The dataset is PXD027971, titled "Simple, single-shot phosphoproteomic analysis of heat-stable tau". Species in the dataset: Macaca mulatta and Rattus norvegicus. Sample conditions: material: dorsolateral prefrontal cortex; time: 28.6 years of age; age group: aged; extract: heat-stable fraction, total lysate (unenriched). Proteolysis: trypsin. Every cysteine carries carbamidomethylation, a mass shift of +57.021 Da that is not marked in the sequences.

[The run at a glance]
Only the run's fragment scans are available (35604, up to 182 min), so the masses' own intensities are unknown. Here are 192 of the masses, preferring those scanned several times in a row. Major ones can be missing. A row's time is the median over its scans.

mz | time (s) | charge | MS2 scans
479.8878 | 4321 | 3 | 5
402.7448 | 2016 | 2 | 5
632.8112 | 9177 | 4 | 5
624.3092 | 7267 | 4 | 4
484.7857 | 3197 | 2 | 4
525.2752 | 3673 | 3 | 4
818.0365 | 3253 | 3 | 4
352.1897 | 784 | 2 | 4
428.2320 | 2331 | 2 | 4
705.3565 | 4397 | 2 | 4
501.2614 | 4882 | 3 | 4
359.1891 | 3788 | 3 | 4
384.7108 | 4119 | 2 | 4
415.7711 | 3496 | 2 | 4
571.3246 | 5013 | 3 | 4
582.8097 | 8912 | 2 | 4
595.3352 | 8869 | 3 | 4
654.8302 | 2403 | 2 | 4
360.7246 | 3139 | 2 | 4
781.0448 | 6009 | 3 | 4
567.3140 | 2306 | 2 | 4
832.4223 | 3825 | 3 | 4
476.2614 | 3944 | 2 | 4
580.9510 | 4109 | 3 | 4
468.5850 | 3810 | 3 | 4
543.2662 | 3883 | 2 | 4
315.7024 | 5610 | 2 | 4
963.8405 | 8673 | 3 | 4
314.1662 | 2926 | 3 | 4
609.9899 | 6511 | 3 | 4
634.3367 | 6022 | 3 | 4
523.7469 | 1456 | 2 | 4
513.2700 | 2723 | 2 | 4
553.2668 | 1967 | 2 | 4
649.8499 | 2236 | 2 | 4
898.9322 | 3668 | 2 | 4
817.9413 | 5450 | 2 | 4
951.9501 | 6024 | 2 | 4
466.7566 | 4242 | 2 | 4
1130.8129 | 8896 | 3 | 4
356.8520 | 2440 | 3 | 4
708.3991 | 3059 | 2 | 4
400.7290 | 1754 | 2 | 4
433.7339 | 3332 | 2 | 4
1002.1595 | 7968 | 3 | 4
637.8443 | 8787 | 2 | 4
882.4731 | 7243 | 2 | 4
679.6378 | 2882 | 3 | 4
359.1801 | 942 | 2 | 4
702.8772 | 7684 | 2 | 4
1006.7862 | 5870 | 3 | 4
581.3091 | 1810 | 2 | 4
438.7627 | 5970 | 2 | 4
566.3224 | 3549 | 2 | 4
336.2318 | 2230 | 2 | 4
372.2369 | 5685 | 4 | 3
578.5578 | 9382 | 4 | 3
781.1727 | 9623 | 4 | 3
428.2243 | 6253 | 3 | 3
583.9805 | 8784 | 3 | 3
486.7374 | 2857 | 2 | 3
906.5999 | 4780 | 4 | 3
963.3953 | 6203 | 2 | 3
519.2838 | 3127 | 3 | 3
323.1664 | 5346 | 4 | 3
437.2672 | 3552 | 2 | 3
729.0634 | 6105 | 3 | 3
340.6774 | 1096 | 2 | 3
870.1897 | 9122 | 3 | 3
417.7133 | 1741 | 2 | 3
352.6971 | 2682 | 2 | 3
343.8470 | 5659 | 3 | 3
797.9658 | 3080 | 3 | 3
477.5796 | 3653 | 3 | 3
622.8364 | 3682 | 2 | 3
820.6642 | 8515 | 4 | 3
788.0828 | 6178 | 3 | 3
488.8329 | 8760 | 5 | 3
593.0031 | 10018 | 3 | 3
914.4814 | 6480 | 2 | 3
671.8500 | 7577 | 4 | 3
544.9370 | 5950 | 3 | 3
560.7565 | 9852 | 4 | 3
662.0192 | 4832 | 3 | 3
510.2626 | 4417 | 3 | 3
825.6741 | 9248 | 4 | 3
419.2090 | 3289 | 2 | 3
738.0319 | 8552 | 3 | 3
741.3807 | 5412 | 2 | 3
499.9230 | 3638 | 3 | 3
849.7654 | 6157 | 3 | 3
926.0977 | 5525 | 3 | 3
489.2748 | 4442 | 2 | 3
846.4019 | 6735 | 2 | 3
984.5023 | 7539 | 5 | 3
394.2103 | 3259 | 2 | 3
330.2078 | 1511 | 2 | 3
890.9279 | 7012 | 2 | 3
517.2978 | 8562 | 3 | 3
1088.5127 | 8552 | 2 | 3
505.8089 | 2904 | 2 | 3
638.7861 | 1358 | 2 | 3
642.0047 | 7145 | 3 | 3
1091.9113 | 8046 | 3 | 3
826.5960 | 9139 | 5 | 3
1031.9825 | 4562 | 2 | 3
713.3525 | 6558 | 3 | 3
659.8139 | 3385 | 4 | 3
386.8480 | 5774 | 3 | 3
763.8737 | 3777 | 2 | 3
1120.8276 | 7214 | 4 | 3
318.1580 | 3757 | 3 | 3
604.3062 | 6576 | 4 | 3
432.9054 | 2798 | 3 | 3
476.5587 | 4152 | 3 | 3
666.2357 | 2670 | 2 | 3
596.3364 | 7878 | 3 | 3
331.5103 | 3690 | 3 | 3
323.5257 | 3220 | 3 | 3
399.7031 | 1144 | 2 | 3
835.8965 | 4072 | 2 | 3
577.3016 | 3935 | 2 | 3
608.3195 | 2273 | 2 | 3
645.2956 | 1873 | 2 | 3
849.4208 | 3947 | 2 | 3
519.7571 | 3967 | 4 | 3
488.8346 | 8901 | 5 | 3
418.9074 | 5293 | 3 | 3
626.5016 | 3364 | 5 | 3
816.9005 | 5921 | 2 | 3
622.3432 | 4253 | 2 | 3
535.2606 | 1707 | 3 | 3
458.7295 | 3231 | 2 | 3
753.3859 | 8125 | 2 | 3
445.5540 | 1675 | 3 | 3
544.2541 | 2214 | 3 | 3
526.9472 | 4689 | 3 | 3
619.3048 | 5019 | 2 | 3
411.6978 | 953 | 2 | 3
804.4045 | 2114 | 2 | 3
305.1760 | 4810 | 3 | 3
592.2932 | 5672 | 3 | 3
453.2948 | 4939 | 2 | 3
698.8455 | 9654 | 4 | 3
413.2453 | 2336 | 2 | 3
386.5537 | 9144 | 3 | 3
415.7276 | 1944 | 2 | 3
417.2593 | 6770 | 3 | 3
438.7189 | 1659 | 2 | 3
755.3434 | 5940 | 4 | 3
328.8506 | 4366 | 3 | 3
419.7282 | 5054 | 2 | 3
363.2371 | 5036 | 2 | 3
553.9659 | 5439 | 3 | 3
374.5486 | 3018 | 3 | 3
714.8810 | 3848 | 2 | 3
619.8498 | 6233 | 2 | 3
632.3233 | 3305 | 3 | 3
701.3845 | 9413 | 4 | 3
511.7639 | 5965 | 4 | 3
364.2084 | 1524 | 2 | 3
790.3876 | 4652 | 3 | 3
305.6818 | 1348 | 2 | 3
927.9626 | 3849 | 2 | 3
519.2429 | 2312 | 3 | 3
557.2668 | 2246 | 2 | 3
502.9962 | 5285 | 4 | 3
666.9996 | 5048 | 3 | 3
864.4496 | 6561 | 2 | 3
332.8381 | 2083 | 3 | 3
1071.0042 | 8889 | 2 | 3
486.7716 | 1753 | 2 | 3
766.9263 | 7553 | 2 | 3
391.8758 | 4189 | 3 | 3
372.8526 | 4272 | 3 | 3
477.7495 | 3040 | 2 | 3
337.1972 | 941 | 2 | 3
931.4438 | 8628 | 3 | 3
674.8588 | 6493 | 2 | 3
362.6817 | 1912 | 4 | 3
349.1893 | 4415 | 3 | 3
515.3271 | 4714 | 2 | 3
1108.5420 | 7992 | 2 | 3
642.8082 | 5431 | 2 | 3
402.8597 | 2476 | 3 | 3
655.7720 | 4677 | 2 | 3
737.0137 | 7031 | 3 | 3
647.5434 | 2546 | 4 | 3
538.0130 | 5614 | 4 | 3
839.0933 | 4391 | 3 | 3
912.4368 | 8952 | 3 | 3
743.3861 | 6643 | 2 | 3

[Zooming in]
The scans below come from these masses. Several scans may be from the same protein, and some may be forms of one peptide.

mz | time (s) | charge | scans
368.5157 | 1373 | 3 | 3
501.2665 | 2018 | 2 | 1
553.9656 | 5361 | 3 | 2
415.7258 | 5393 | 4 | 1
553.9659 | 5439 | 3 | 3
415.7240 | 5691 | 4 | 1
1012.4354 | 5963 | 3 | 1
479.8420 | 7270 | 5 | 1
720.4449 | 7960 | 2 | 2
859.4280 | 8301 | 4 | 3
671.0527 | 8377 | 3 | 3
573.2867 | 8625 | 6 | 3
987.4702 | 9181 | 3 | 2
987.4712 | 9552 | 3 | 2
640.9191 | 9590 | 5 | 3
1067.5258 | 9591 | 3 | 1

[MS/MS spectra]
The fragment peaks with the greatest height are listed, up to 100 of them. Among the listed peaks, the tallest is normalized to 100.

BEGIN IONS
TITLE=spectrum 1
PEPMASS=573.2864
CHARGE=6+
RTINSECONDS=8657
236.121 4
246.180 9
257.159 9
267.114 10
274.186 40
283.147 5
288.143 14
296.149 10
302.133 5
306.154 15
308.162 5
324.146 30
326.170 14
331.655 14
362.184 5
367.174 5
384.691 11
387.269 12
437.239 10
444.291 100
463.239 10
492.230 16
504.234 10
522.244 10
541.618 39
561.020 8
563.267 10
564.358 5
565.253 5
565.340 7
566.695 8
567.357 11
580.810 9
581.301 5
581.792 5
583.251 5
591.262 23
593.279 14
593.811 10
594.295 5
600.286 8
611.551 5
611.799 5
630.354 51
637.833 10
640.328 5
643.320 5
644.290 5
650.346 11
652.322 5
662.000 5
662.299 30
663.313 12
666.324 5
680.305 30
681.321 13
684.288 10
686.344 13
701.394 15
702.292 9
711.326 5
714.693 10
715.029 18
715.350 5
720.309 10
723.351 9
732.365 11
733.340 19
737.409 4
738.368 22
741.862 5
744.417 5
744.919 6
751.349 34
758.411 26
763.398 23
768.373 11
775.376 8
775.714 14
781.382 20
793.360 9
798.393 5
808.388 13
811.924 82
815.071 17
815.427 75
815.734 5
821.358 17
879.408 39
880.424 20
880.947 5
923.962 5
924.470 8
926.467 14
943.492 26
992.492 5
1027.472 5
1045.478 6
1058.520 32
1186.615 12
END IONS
Plausible peptides:
* APHWTSAQLTEASAHSHPPEIKDQGGAGEGLVR (confidence 99%)
From: Microtubule-associated protein (MAP2, F6Y384)
Assignments: 257.159 is y2-NH3, 274.186 is y2, 288.143 is b3-H2O, 296.149 is int(HW-CO), 302.133 is int(TEA), 306.154 is b3, 324.146 is int(HW), 331.655 is b6-H2O(2+), 367.174 is b7-H2O(2+), 387.269 is y3, 437.239 is int(PPEI), 444.291 is y4, 463.239 is y10-H2O(2+), 492.230 is b4, 522.244 is int(PHWT), 541.618 is y16(3+), 593.279 is b5, 593.811 is y12(2+), 611.799 is b11(2+), 630.354 is y6, 650.346 is y13(2+), 662.000 is y19(3+), 662.299 is b6-H2O, 680.305 is b6, 701.394 is y7, 714.693 is y21(3+), 715.029 is y21(3+) iso1, 723.351 is a7, 733.340 is b7-H2O, 738.368 is y22(3+), 751.349 is b7, 758.411 is y8, 763.398 is y15(2+), 781.382 is y23(3+), 811.924 is y16(2+), 815.071 is y24(3+), 815.427 is y9, 879.408 is b8, 923.962 is y18(2+), 924.470 is y18(2+) iso1, 926.467 is y10-NH3, 943.492 is y10, 992.492 is b9, 1058.520 is y11, 1186.615 is y12

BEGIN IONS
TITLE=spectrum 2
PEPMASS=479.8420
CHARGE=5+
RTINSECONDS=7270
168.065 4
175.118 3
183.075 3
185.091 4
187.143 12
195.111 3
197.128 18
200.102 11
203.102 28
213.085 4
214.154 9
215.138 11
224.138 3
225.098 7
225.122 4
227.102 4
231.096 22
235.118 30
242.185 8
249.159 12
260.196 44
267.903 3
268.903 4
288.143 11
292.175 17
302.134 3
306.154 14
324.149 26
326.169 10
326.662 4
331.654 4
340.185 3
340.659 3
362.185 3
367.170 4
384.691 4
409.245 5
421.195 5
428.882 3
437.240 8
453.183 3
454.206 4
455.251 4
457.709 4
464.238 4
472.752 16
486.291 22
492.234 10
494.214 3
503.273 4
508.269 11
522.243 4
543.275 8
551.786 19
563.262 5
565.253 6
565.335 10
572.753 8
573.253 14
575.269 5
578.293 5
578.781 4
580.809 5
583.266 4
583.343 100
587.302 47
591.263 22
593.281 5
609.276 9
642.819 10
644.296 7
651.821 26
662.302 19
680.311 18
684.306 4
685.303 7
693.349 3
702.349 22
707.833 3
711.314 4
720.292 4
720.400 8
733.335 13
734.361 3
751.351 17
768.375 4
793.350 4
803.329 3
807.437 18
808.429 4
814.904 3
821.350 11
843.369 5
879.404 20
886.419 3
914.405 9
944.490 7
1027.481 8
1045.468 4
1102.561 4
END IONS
Compared with scan 1, this peptide measures about 1039.50 Da lighter. Shared peaks include that scan's b3, b4, b5, b6, b7 and b8. Shifted by that mass, divided by the ion's charge: scan 1's y16(2+) to 292.175 (y5(2+) here).
Plausible peptides:
* APHWTSAQLTEASAHSHPPEIK (confidence 99%)
From: Microtubule-associated protein (MAP2, F6Y384)
Assignments: 187.143 is int(LT-CO), 195.111 is int(PP), 197.128 is int(LT-H2O), 200.102 is int(AQ), 203.102 is int(TE-CO), 213.085 is int(TE-H2O), 215.138 is int(LT), 225.098 is int(HS), 227.102 is int(PE), 231.096 is int(TE), 235.118 is int(PH), 242.185 is y2-H2O, 260.196 is y2, 288.143 is b3-H2O, 292.175 is y5(2+), 302.134 is int(TEA), 306.154 is b3, 331.654 is b6-H2O(2+), 340.185 is int(PEI), 340.659 is b6(2+), 367.170 is b7-H2O(2+), 421.195 is int(PHW), 437.240 is int(PPEI), 464.238 is y8-NH3(2+), 472.752 is y8(2+), 486.291 is y4, 492.234 is b4, 508.269 is y9(2+), 522.243 is int(PHWT), 543.275 is y10-NH3(2+), 551.786 is y10(2+), 565.335 is y5-H2O, 575.269 is b5-H2O, 578.293 is y11-H2O(2+), 578.781 is y11-NH3(2+), 583.343 is y5, 587.302 is y11(2+), 593.281 is b5, 609.276 is int(PHWTS), 642.819 is y12-H2O(2+), 651.821 is y12(2+), 662.302 is b6-H2O, 680.311 is b6, 693.349 is y13-H2O(2+), 702.349 is y13(2+), 720.400 is y6, 733.335 is b7-H2O, 751.351 is b7, 807.437 is y7, 879.404 is b8, 944.490 is y8, 1102.561 is y10

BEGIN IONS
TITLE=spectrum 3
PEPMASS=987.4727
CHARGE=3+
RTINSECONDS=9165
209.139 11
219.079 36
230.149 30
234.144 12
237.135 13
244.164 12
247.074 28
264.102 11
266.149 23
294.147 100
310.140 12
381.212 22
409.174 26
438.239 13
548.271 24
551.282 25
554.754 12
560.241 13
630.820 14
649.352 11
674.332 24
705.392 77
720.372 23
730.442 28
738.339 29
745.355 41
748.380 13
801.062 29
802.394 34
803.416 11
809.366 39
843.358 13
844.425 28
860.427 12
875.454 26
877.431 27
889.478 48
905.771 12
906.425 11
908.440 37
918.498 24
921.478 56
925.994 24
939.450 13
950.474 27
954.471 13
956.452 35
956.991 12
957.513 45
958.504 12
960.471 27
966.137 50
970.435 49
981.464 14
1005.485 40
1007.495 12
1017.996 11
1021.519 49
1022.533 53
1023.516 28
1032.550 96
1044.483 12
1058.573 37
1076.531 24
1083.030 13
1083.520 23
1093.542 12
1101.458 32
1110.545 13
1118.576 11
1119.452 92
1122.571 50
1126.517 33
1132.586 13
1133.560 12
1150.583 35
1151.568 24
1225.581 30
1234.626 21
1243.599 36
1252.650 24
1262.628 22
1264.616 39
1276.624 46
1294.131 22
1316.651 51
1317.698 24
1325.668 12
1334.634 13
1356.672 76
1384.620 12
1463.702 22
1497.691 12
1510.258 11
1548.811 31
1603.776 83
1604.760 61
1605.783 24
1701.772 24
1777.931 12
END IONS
Plausible peptides:
* DMQGTEEEKAPPALFGHTLVASLEDM(+15.99)K (confidence 99%)
From: Microtubule-associated protein (MAP2, F6Y384)
Assignments: 219.079 is a2, 230.149 is y2-CH4SO, 247.074 is b2, 266.149 is int(APP), 294.147 is y2, 409.174 is y3, 560.241 is b10(2+), 674.332 is y6-CH4SO, 738.339 is y6, 809.366 is y7, 889.478 is y17-CH4SO(2+), 908.440 is y8, 921.478 is y17(2+), 956.991 is y18(2+), 966.137 is parent-CH4SO(3+), 970.435 is b18(2+), 981.464 is parent-H2O(3+), 1017.996 is b19-H2O(2+), 1021.519 is y9, 1058.573 is y10-CH4SO, 1076.531 is b20(2+), 1101.458 is b10-H2O, 1119.452 is b10, 1122.571 is y10, 1252.650 is y12-CH4SO, 1276.624 is b24(2+), 1316.651 is y12, 1384.620 is b13, 1463.702 is y13, 1497.691 is b14, 1701.772 is b16
Probable second peptide in the scan: EHEYLGNLSTVLPTEGTLQETVNEASK, 3+, precursor 987.16. Ions: 234.144 is y2, 748.380 is y7, 843.358 is b7, 877.431 is y8, 956.452 is b8, 1005.485 is y9, 1243.599 is b11, 1356.672 is b12, 1603.776 is y15

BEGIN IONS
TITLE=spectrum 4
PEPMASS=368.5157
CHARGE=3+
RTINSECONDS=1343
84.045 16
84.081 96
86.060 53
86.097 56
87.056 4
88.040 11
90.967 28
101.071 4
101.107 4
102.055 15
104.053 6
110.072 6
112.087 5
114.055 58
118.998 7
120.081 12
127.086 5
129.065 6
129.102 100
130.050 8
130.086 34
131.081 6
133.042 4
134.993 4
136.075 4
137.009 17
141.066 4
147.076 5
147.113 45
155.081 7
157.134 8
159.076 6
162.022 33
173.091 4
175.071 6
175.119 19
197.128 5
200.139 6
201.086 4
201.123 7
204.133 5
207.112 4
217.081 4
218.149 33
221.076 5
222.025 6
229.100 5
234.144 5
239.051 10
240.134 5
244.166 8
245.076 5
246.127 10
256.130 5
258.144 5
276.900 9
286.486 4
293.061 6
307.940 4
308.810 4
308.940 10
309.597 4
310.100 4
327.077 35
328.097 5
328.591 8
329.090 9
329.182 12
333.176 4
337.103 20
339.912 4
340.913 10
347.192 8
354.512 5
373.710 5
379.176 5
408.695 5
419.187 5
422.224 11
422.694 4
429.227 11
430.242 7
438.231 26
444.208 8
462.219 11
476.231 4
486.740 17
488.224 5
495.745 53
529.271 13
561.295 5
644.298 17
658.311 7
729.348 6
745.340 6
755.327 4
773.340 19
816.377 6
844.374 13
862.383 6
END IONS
Plausible peptides:
* (+42.01)-ADERKDEAK (confidence 99%)
From: Microtubule-associated protein (MAP2, F6Y384)
Assignments: 84.045 is imm. E-H2O, 84.081 is imm. K-NH3, 86.060 is a1, 88.040 is imm. D, 101.107 is imm. K, 102.055 is imm. E, 112.087 is imm. R-NH3, 114.055 is b1, 129.102 is y1-H2O, 130.086 is y1-NH3, 147.113 is y1, 200.139 is y2-H2O, 201.086 is a2, 201.123 is y2-NH3, 218.149 is y2, 329.182 is y3-H2O, 347.192 is y3, 373.710 is y6(2+), 379.176 is b6(2+), 429.227 is y7-H2O(2+), 438.231 is y7(2+), 444.208 is y4-H2O, 462.219 is y4, 486.740 is y8-H2O(2+), 495.745 is y8(2+), 529.271 is int(DERK)

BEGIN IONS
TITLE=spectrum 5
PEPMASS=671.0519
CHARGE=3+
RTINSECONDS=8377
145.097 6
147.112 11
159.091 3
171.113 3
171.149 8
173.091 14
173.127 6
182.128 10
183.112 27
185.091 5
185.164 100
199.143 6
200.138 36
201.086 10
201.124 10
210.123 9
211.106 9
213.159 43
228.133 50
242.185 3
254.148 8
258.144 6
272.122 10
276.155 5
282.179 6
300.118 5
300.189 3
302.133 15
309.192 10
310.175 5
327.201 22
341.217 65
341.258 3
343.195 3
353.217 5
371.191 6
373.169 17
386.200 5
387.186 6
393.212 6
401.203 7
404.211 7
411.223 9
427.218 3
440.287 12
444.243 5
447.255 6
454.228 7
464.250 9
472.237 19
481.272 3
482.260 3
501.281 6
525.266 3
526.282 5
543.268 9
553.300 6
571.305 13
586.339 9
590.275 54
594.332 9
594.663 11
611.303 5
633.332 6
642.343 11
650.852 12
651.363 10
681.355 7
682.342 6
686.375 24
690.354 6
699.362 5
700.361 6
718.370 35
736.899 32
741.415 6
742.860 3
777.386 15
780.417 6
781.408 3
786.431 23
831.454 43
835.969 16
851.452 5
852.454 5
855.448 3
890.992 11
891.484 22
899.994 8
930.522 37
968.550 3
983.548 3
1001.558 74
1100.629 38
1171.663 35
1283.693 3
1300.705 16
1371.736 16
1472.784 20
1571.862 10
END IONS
Plausible peptides:
* IVQVVTAEAVAVLKGEQEK (confidence 99%)
From: Microtubule-associated protein (MAP2, F6Y384)
Assignments: 145.097 is int(TA-CO), 147.112 is y1, 171.113 is int(AV), 171.149 is int(VV-CO), 173.091 is int(TA), 173.127 is int(VT-CO), 183.112 is int(VT-H2O), 185.164 is a2, 199.143 is int(VV), 200.138 is int(VQ-CO), 201.086 is int(AE), 201.124 is int(VT), 213.159 is b2, 228.133 is int(VQ), 242.185 is int(LK), 258.144 is y2-H2O, 272.122 is int(AEA), 276.155 is y2, 282.179 is int(VVT-H2O), 300.189 is int(VVT), 302.133 is int(TAE), 327.201 is int(VQV), 341.217 is b3, 371.191 is int(AEAV), 373.169 is int(TAEA), 386.200 is y3-H2O, 387.186 is y3-NH3, 401.203 is int(VTAE), 404.211 is y3, 440.287 is b4, 501.281 is y9(2+), 586.339 is y11(2+), 590.275 is y5, 642.343 is y12-NH3(2+), 650.852 is y12(2+), 686.375 is y13(2+), 700.361 is y6-H2O, 718.370 is y6, 736.899 is y14(2+), 786.431 is y15(2+), 831.454 is y7, 835.969 is y16(2+), 890.992 is y17-H2O(2+), 891.484 is y17-NH3(2+), 899.994 is y17(2+), 930.522 is y8, 983.548 is y9-H2O, 1001.558 is y9, 1100.629 is y10, 1171.663 is y11, 1300.705 is y12, 1371.736 is y13, 1472.784 is y14, 1571.862 is y15

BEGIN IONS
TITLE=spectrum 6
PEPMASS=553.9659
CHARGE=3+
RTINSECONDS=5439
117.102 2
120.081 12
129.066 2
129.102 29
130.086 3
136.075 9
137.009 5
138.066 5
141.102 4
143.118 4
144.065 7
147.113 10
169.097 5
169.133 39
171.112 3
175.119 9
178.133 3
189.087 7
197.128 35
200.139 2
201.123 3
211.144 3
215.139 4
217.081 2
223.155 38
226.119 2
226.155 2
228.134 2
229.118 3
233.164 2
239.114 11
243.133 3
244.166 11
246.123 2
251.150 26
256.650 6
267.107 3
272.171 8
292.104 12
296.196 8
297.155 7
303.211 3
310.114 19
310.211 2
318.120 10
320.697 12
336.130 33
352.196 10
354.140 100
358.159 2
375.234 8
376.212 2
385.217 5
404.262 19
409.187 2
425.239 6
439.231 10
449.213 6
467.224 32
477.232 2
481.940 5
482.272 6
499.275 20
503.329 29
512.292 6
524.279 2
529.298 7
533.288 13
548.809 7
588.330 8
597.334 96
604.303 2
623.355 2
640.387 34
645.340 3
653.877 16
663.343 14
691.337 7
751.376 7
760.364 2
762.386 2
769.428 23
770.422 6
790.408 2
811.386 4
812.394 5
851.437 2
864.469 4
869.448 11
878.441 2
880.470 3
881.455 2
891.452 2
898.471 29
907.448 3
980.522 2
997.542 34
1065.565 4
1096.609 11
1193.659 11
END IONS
Plausible peptides:
* DTHIPVVEEHVTGKV (confidence 90%)
From: a variant or close relative of Microtubule-associated protein (MAP2, F6Y384)
Assignments: 169.133 is int(PV-CO), 189.087 is a2, 197.128 is int(PV), 201.123 is int(VT), 211.144 is int(IP), 217.081 is b2, 223.155 is int(HI-CO), 239.114 is int(TH), 251.150 is int(HI), 320.697 is y6(2+), 336.130 is b3-H2O, 354.140 is b3, 376.212 is y7-H2O(2+), 385.217 is y7(2+), 439.231 is a4, 449.213 is b4-H2O, 467.224 is b4, 481.940 is y13(3+), 482.272 is y13(3+) iso1, 499.275 is y9(2+), 503.329 is y5, 548.809 is y10(2+), 588.330 is y11-H2O(2+), 597.334 is y11(2+), 623.355 is y6-NH3, 640.387 is y6, 645.340 is b6-H2O, 653.877 is y12(2+), 663.343 is b6, 769.428 is y7, 880.470 is y8-H2O, 881.455 is y8-NH3, 891.452 is b8, 898.471 is y8, 980.522 is y9-NH3, 997.542 is y9, 1096.609 is y10, 1193.659 is y11

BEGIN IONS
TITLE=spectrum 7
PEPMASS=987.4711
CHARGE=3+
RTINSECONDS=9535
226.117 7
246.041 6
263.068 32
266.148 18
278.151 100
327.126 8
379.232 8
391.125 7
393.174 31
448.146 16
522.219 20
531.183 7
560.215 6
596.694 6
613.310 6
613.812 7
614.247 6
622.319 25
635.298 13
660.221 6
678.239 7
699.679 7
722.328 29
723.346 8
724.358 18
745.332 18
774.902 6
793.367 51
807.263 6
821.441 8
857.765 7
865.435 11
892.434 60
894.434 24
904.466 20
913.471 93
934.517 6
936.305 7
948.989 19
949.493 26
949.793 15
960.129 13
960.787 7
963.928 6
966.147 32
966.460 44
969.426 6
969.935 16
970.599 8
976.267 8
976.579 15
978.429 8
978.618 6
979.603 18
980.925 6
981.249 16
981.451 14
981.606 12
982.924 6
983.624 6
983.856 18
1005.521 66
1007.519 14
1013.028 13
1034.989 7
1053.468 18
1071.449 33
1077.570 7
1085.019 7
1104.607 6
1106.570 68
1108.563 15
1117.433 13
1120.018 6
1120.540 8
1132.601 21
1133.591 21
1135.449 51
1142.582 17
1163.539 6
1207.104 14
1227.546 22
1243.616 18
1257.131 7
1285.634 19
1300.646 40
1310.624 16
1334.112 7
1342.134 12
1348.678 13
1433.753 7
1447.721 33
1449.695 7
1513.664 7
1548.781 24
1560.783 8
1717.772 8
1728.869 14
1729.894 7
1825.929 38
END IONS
Plausible peptides:
* DM(+15.99)QGTEEEKAPPALFGHTLVASLEDMK (confidence 99%)
From: Microtubule-associated protein (MAP2, F6Y384)
Assignments: 263.068 is b2, 266.148 is int(APP), 278.151 is y2, 327.126 is b3-CH4SO, 379.232 is int(PPAL), 391.125 is b3, 393.174 is y3, 448.146 is b4, 522.219 is y4, 531.183 is b5-H2O, 613.310 is y11-H2O(2+), 613.812 is y11-NH3(2+), 622.319 is y11(2+), 635.298 is y5, 660.221 is b6-H2O, 678.239 is b6, 722.328 is y6, 724.358 is y13(2+), 793.367 is y7, 807.263 is b7, 892.434 is y8, 904.466 is y17-H2O(2+), 913.471 is y17(2+), 936.305 is b8, 948.989 is y18(2+), 949.493 is y18(2+) iso1, 969.426 is b18-H2O(2+), 969.935 is b18-NH3(2+), 978.429 is b18(2+), 981.451 is parent-H2O(3+), 1005.521 is y9, 1013.028 is y19(2+), 1034.989 is b19(2+), 1071.449 is b10-CH4SO, 1077.570 is y20(2+), 1106.570 is y10, 1117.433 is b10-H2O, 1120.018 is b21(2+), 1133.591 is y21-NH3(2+), 1135.449 is b10, 1163.539 is b22(2+), 1243.616 is y11, 1257.131 is y23(2+), 1285.634 is y24(2+), 1300.646 is y12, 1342.134 is b25(2+), 1447.721 is y13, 1513.664 is b14, 1560.783 is y14, 1717.772 is b16, 1728.869 is y16, 1825.929 is y17

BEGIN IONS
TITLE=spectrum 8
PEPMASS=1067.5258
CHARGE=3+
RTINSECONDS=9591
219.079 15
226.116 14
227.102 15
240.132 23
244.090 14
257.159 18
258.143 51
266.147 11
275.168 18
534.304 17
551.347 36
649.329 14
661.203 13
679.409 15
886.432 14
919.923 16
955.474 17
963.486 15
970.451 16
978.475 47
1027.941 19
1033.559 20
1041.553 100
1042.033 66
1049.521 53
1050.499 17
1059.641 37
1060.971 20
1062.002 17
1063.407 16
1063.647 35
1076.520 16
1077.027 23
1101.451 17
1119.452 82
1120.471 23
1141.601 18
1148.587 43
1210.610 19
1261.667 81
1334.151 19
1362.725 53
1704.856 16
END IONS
Relative to scan 3, the neutral mass is about 240.16 Da heavier. Recurring here: scan 3's b10, b18(2+) and b20(2+). Shifted by that mass: that scan's y2 to 534.304 (y4 here), y3 to 649.329 (y5 here), y7 to 1049.521 (y9 here), y8 to 1148.587 (y10 here), y9 to 1261.667 (y11 here).
Plausible peptides:
* DMQGTEEEKAPPALFGHTLVASLEDMKQK (confidence 90%)
From: Microtubule-associated protein (MAP2, F6Y384)
Assignments: 219.079 is a2, 257.159 is y2-H2O, 258.143 is y2-NH3, 266.147 is int(APP), 275.168 is y2, 534.304 is y4, 649.329 is y5, 919.923 is b17(2+), 970.451 is b18(2+), 978.475 is y8, 1041.553 is y19(2+), 1049.521 is y9, 1076.520 is b20(2+), 1077.027 is b20(2+) iso1, 1101.451 is b10-H2O, 1119.452 is b10, 1148.587 is y10, 1261.667 is y11, 1334.151 is b25(2+), 1362.725 is y12

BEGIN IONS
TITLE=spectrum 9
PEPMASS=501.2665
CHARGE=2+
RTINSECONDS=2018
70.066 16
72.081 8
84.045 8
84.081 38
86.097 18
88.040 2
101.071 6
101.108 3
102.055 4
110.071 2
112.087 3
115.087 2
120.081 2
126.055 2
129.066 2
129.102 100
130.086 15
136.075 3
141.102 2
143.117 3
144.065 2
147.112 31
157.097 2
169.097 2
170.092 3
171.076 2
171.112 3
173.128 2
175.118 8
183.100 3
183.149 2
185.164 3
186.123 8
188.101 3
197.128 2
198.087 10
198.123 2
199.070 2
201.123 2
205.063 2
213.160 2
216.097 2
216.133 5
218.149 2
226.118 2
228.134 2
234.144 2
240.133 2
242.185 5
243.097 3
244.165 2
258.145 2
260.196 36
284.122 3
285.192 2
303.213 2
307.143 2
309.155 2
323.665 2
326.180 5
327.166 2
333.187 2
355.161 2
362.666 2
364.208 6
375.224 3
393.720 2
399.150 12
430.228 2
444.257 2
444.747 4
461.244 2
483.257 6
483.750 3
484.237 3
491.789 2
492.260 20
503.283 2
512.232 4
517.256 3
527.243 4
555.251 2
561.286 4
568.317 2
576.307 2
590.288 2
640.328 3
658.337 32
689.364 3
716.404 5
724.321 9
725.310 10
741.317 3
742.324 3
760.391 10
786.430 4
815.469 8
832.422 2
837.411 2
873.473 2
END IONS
Plausible peptides:
* QSKPGEDLK (confidence 99%)
From: Microtubule-associated protein (MAP2, F6Y384)
Assignments: 70.066 is imm. P, 84.045 is imm. E-H2O, 84.081 is imm. K-NH3, 86.097 is imm. L/I, 88.040 is imm. D, 101.071 is a1, 101.108 is imm. K, 102.055 is imm. E, 129.102 is y1-H2O, 130.086 is y1-NH3, 147.112 is y1, 188.101 is a2, 198.087 is b2-H2O, 199.070 is b2-NH3, 216.097 is b2, 242.185 is y2-H2O, 260.196 is y2, 284.122 is int(PGE), 326.180 is b3-H2O, 327.166 is b3-NH3, 362.666 is b7-H2O(2+), 375.224 is y3, 393.720 is y7(2+), 399.150 is int(PGED), 492.260 is parent-H2O(2+), 512.232 is int(PGEDL), 561.286 is y5, 640.328 is y6-H2O, 658.337 is y6, 724.321 is b7-H2O, 725.310 is b7-NH3, 786.430 is y7, 837.411 is b8-H2O

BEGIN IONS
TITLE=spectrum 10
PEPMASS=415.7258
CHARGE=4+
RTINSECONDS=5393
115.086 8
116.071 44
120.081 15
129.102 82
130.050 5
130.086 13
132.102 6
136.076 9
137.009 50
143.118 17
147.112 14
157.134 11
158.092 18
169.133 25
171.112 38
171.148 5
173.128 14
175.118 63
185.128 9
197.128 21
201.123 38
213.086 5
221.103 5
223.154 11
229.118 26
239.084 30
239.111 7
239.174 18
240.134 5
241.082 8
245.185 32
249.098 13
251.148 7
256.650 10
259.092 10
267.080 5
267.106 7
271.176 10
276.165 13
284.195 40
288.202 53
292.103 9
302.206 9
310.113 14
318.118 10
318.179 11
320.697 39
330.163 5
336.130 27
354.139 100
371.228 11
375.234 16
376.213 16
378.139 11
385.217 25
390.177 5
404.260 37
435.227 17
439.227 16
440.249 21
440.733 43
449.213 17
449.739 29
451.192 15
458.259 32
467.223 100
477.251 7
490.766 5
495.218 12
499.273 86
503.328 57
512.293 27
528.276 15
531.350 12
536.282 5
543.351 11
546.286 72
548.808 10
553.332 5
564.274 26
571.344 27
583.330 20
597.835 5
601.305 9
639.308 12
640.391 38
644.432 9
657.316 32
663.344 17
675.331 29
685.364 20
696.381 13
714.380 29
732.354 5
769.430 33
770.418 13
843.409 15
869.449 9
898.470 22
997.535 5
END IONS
The same neutral mass as scan 6, in a different charge state. The peaks in common include scan 6's y6, y6(2+), y7, y7(2+), y8, y9, y9(2+) and y10(2+).
Plausible peptides:
* DTHIPVVEEHVTGKV (confidence 90%)
From: a variant or close relative of Microtubule-associated protein (MAP2, F6Y384)
Assignments: 320.697 is y6(2+), 336.130 is b3-H2O, 354.139 is b3, 376.213 is y7-H2O(2+), 385.217 is y7(2+), 404.260 is y4, 440.733 is y8-H2O(2+), 449.213 is b4-H2O, 449.739 is y8(2+), 467.223 is b4, 490.766 is y9-NH3(2+), 499.273 is y9(2+), 503.328 is y5, 548.808 is y10(2+), 564.274 is b5, 640.391 is y6, 663.344 is b6, 769.430 is y7, 898.470 is y8, 997.535 is y9

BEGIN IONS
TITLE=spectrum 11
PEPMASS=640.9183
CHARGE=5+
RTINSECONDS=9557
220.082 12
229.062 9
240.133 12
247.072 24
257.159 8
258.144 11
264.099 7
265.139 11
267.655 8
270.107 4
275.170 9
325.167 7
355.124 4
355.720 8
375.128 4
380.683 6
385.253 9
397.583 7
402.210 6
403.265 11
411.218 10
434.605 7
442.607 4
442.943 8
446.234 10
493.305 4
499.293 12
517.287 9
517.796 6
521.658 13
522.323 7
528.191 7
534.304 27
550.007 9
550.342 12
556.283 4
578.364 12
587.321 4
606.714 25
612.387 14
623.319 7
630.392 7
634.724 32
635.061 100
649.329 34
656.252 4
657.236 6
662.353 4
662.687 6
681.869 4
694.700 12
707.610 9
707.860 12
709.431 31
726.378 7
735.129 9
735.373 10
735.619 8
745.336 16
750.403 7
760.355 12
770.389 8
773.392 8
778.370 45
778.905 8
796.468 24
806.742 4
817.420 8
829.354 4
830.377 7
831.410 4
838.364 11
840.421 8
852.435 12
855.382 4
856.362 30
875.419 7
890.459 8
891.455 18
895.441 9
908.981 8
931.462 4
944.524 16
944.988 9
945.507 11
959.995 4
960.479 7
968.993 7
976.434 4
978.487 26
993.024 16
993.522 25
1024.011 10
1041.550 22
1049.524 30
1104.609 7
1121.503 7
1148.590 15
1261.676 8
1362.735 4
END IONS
The same neutral mass as scan 8, at another charge. Shared peaks include scan 8's y4, y5, y8, y9, y10, y11, y12 and y19(2+).
Plausible peptides:
* DMQGTEEEKAPPALFGHTLVASLEDMKQK (confidence 99%)
From: Microtubule-associated protein (MAP2, F6Y384)
Assignments: 229.062 is b2-H2O, 247.072 is b2, 257.159 is y2-H2O, 258.144 is y2-NH3, 267.655 is y4(2+), 275.170 is y2, 325.167 is y5(2+), 375.128 is b3, 380.683 is y6-H2O(2+), 385.253 is y3-H2O, 403.265 is y3, 446.234 is y7(2+), 534.304 is y4, 649.329 is y5, 662.353 is y18(3+), 662.687 is y18(3+) iso1, 681.869 is y12(2+), 694.700 is y19(3+), 760.355 is y6-H2O, 770.389 is y14-NH3(2+), 778.370 is y6, 778.905 is y14(2+), 852.435 is y15(2+), 891.455 is y7, 908.981 is y16(2+), 960.479 is y8-H2O, 978.487 is y8, 993.024 is y18(2+), 993.522 is y18(2+) iso1, 1041.550 is y19(2+), 1049.524 is y9, 1148.590 is y10, 1261.676 is y11, 1362.735 is y12

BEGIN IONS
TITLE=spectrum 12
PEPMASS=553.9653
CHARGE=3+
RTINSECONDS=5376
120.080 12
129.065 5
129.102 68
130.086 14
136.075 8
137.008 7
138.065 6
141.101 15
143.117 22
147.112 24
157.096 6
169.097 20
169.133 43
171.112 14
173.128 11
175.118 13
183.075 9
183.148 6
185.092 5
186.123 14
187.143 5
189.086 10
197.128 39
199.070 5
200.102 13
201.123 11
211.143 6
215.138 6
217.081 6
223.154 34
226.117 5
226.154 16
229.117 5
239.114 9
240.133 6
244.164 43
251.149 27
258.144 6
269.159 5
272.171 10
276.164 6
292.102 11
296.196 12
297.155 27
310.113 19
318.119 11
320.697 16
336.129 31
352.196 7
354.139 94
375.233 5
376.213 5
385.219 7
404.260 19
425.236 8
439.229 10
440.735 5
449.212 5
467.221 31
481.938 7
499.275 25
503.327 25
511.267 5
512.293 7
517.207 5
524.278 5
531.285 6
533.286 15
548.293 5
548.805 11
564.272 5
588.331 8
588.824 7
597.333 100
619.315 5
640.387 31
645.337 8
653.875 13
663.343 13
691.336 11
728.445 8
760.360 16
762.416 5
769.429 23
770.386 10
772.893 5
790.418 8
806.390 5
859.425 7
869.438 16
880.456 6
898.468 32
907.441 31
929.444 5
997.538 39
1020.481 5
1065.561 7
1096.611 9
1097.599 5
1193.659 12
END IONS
Same neutral mass as scan 10, in a different charge state and at about the same time. Shared peaks include scan 10's y6, y6(2+), y7, y7(2+), y8, y9, y9(2+) and y10(2+).
Plausible peptides:
* DTHIPVVEEHVTGKV (confidence 90%)
From: a variant or close relative of Microtubule-associated protein (MAP2, F6Y384)
Assignments: 169.133 is int(PV-CO), 173.128 is int(VT-CO), 183.148 is int(IP-CO), 186.123 is int(GK), 189.086 is a2, 197.128 is int(PV), 199.070 is b2-H2O, 201.123 is int(VT), 211.143 is int(IP), 217.081 is b2, 223.154 is int(HI-CO), 229.117 is int(VE), 239.114 is int(TH), 251.149 is int(HI), 296.196 is int(PVV), 320.697 is y6(2+), 336.129 is b3-H2O, 354.139 is b3, 376.213 is y7-H2O(2+), 385.219 is y7(2+), 404.260 is y4, 439.229 is a4, 440.735 is y8-H2O(2+), 449.212 is b4-H2O, 467.221 is b4, 481.938 is y13(3+), 499.275 is y9(2+), 503.327 is y5, 548.293 is parent-NH3(3+), 548.805 is y10(2+), 564.272 is b5, 588.331 is y11-H2O(2+), 588.824 is y11-NH3(2+), 597.333 is y11(2+), 640.387 is y6, 645.337 is b6-H2O, 653.875 is y12(2+), 663.343 is b6, 762.416 is b7, 769.429 is y7, 880.456 is y8-H2O, 898.468 is y8, 997.538 is y9, 1020.481 is b9, 1096.611 is y10, 1193.659 is y11

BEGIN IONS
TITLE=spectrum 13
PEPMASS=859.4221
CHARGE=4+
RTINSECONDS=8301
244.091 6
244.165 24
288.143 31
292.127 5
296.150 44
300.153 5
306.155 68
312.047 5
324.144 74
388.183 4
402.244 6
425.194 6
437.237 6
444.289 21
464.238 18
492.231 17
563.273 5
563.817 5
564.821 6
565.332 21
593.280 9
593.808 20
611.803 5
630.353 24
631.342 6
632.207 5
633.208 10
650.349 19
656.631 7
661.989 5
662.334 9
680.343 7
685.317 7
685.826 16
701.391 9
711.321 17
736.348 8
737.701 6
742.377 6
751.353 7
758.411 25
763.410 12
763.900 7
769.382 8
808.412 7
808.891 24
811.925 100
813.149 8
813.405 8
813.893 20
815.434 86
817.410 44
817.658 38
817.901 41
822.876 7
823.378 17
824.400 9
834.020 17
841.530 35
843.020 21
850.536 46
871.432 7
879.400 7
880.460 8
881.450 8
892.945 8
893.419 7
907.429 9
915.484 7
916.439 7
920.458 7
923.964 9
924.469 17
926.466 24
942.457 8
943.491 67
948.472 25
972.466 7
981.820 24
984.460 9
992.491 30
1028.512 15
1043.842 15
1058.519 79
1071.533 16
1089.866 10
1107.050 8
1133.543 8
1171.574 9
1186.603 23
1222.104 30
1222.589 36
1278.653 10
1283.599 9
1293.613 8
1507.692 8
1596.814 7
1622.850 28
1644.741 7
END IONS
The same neutral mass as scan 1, in a different charge state, but 6 min earlier. Shared peaks include scan 1's y10, y11, y12, y12(2+), y13(2+), y15(2+), y16(2+) and y18(2+).
Plausible peptides:
* APHWTSAQLTEASAHSHPPEIKDQGGAGEGLVR (confidence 90%)
From: Microtubule-associated protein (MAP2, F6Y384)
Assignments: 244.091 is int(DQ), 288.143 is b3-H2O, 296.150 is int(HW-CO), 300.153 is int(EGL), 306.155 is b3, 324.144 is int(HW), 388.183 is int(TSAQ), 425.194 is int(HWT), 437.237 is int(PPEI), 444.289 is y4, 464.238 is a4, 492.231 is b4, 565.332 is int(PPEIK), 593.280 is b5, 593.808 is y12(2+), 611.803 is b11(2+), 630.353 is y6, 650.349 is y13(2+), 701.391 is y7, 751.353 is b7, 758.411 is y8, 763.410 is y15(2+), 811.925 is y16(2+), 815.434 is y9, 879.400 is b8, 880.460 is y17(2+), 923.964 is y18(2+), 924.469 is y18(2+) iso1, 926.466 is y10-NH3, 943.491 is y10, 981.820 is y29(3+), 992.491 is b9, 1043.842 is y30(3+), 1058.519 is y11, 1071.533 is y21(2+), 1107.050 is y22(2+), 1171.574 is y23(2+), 1186.603 is y12, 1222.104 is y24(2+), 1222.589 is b11, 1278.653 is y25(2+), 1293.613 is b12, 1622.850 is y16

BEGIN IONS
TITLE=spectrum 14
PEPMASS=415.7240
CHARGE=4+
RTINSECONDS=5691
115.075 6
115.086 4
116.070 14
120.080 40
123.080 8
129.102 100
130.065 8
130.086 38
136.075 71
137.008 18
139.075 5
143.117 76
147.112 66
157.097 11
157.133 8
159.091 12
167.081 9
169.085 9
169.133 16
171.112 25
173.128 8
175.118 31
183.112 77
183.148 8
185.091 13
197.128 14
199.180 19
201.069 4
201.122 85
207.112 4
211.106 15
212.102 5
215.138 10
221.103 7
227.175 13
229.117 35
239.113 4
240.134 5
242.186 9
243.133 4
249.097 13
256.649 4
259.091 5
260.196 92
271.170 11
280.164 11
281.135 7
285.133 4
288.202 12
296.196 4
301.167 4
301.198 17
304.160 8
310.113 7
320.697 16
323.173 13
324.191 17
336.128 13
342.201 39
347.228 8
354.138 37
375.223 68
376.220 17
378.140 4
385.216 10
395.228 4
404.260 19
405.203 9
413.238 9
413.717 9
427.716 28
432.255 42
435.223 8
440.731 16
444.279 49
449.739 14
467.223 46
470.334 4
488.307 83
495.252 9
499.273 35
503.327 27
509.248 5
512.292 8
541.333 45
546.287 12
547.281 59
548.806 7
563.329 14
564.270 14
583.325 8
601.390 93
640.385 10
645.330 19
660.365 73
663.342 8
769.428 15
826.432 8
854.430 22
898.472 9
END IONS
Same neutral mass as scan 12, in a different charge state, but 5 min later. Shared peaks include that scan's y5, y6, y6(2+), y7, y7(2+), y8, y9(2+) and y10(2+).
Plausible peptides:
* DTHIPVVEEHVTGKV (confidence 90%)
From: a variant or close relative of Microtubule-associated protein (MAP2, F6Y384)
Assignments: 320.697 is y6(2+), 323.173 is b6-H2O(2+), 336.128 is b3-H2O, 354.138 is b3, 385.216 is y7(2+), 404.260 is y4, 440.731 is y8-H2O(2+), 449.739 is y8(2+), 467.223 is b4, 499.273 is y9(2+), 503.327 is y5, 548.806 is y10(2+), 564.270 is b5, 640.385 is y6, 645.330 is b6-H2O, 663.342 is b6, 769.428 is y7, 898.472 is y8

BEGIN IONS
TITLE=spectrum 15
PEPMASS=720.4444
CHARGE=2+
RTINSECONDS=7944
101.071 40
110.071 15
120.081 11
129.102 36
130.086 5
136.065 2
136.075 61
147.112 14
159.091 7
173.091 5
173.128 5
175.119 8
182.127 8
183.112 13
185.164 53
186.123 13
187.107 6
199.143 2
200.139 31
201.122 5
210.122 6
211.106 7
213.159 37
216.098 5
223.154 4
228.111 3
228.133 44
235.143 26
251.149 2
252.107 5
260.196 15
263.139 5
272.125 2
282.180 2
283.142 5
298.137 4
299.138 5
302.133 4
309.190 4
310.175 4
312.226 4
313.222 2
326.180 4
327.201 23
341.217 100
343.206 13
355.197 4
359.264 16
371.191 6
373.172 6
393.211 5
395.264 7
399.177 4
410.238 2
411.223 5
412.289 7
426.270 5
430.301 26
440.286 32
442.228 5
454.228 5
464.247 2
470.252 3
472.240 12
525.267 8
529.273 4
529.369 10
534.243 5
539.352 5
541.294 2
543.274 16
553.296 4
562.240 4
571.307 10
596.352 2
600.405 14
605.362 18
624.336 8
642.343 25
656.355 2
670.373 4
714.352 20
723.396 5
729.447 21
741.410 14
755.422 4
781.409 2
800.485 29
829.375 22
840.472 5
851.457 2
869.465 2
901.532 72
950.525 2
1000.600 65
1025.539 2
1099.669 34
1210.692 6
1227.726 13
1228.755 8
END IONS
Compared with scan 5, the neutral mass is about 571.26 Da lighter. The peaks in common include scan 5's b2, b3, b4 and y1. Shifted by that mass: that scan's y7 to 260.196 (y2 here), y8 to 359.264 (y3 here), y9 to 430.301 (y4 here), y10 to 529.369 (y5 here), y11 to 600.405 (y6 here).
Plausible peptides:
* IVQVVTAEAVAVLK (confidence 99%)
From: Microtubule-associated protein (MAP2, F6Y384)
Assignments: 101.071 is imm. Q, 129.102 is y1-H2O, 130.086 is y1-NH3, 147.112 is y1, 173.091 is int(TA), 173.128 is int(VT-CO), 183.112 is int(VT-H2O), 185.164 is a2, 199.143 is int(VV), 200.139 is int(VQ-CO), 201.122 is int(VT), 213.159 is b2, 228.133 is int(VQ), 260.196 is y2, 272.125 is int(AEA), 302.133 is int(TAE), 313.222 is a3, 327.201 is int(VQV), 341.217 is b3, 359.264 is y3, 371.191 is int(AEAV), 373.172 is int(TAEA), 412.289 is y4-H2O, 426.270 is int(VQVV), 430.301 is y4, 440.286 is b4, 529.369 is y5, 539.352 is b5, 600.405 is y6, 605.362 is y12-H2O(2+), 729.447 is y7, 800.485 is y8, 840.472 is b8, 901.532 is y9, 1000.600 is y10, 1099.669 is y11, 1210.692 is y12-NH3, 1227.726 is y12

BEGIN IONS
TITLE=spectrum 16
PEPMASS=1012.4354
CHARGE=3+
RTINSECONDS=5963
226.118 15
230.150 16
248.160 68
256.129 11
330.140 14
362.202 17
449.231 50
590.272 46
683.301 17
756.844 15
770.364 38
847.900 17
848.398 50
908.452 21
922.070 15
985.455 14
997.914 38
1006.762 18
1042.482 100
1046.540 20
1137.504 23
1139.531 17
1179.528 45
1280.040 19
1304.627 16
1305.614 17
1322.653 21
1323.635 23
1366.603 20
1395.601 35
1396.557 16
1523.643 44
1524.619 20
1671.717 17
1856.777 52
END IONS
Plausible peptides:
* SANGFPYREDEEGAFGEHGSQGTYSNTK (confidence 90%)
From: Microtubule-associated protein (MAP2, F6Y384)
Assignments: 230.150 is y2-H2O, 248.160 is y2, 330.140 is b4, 362.202 is y3, 449.231 is y4, 590.272 is y11(2+), 683.301 is y13(2+), 756.844 is y14(2+), 770.364 is y7, 985.455 is y9, 1006.762 is parent-NH3(3+), 1042.482 is y10, 1137.504 is b10, 1179.528 is y11, 1280.040 is y23(2+), 1395.601 is b12, 1523.643 is b14, 1856.777 is b17

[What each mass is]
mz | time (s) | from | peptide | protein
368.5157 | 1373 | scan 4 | (+42.01)-ADERKDEAK | MAP2
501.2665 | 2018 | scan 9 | QSKPGEDLK | MAP2
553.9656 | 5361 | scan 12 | DTHIPVVEEHVTGKV | a variant or close relative of MAP2
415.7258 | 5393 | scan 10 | DTHIPVVEEHVTGKV | a variant or close relative of MAP2
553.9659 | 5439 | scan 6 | DTHIPVVEEHVTGKV | a variant or close relative of MAP2
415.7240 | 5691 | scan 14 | DTHIPVVEEHVTGKV | a variant or close relative of MAP2
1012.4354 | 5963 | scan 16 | SANGFPYREDEEGAFGEHGSQGTYSNTK | MAP2
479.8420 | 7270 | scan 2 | APHWTSAQLTEASAHSHPPEIK | MAP2
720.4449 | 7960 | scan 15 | IVQVVTAEAVAVLK | MAP2
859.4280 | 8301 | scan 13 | APHWTSAQLTEASAHSHPPEIKDQGGAGEGLVR | MAP2
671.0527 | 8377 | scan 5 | IVQVVTAEAVAVLKGEQEK | MAP2
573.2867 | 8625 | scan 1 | APHWTSAQLTEASAHSHPPEIKDQGGAGEGLVR | MAP2
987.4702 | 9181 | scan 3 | DMQGTEEEKAPPALFGHTLVASLEDM(+15.99)K | MAP2
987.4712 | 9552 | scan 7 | DM(+15.99)QGTEEEKAPPALFGHTLVASLEDMK | MAP2
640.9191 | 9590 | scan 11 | DMQGTEEEKAPPALFGHTLVASLEDMKQK | MAP2
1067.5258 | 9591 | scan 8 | DMQGTEEEKAPPALFGHTLVASLEDMKQK | MAP2

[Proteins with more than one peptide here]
- Scans 1, 2, 3, 4, 5, 6, 7, 8, 9, 10, 11, 12, 13, 14, 15 and 16: 10 peptides of Microtubule-associated protein (MAP2, F6Y384) or of its close relatives.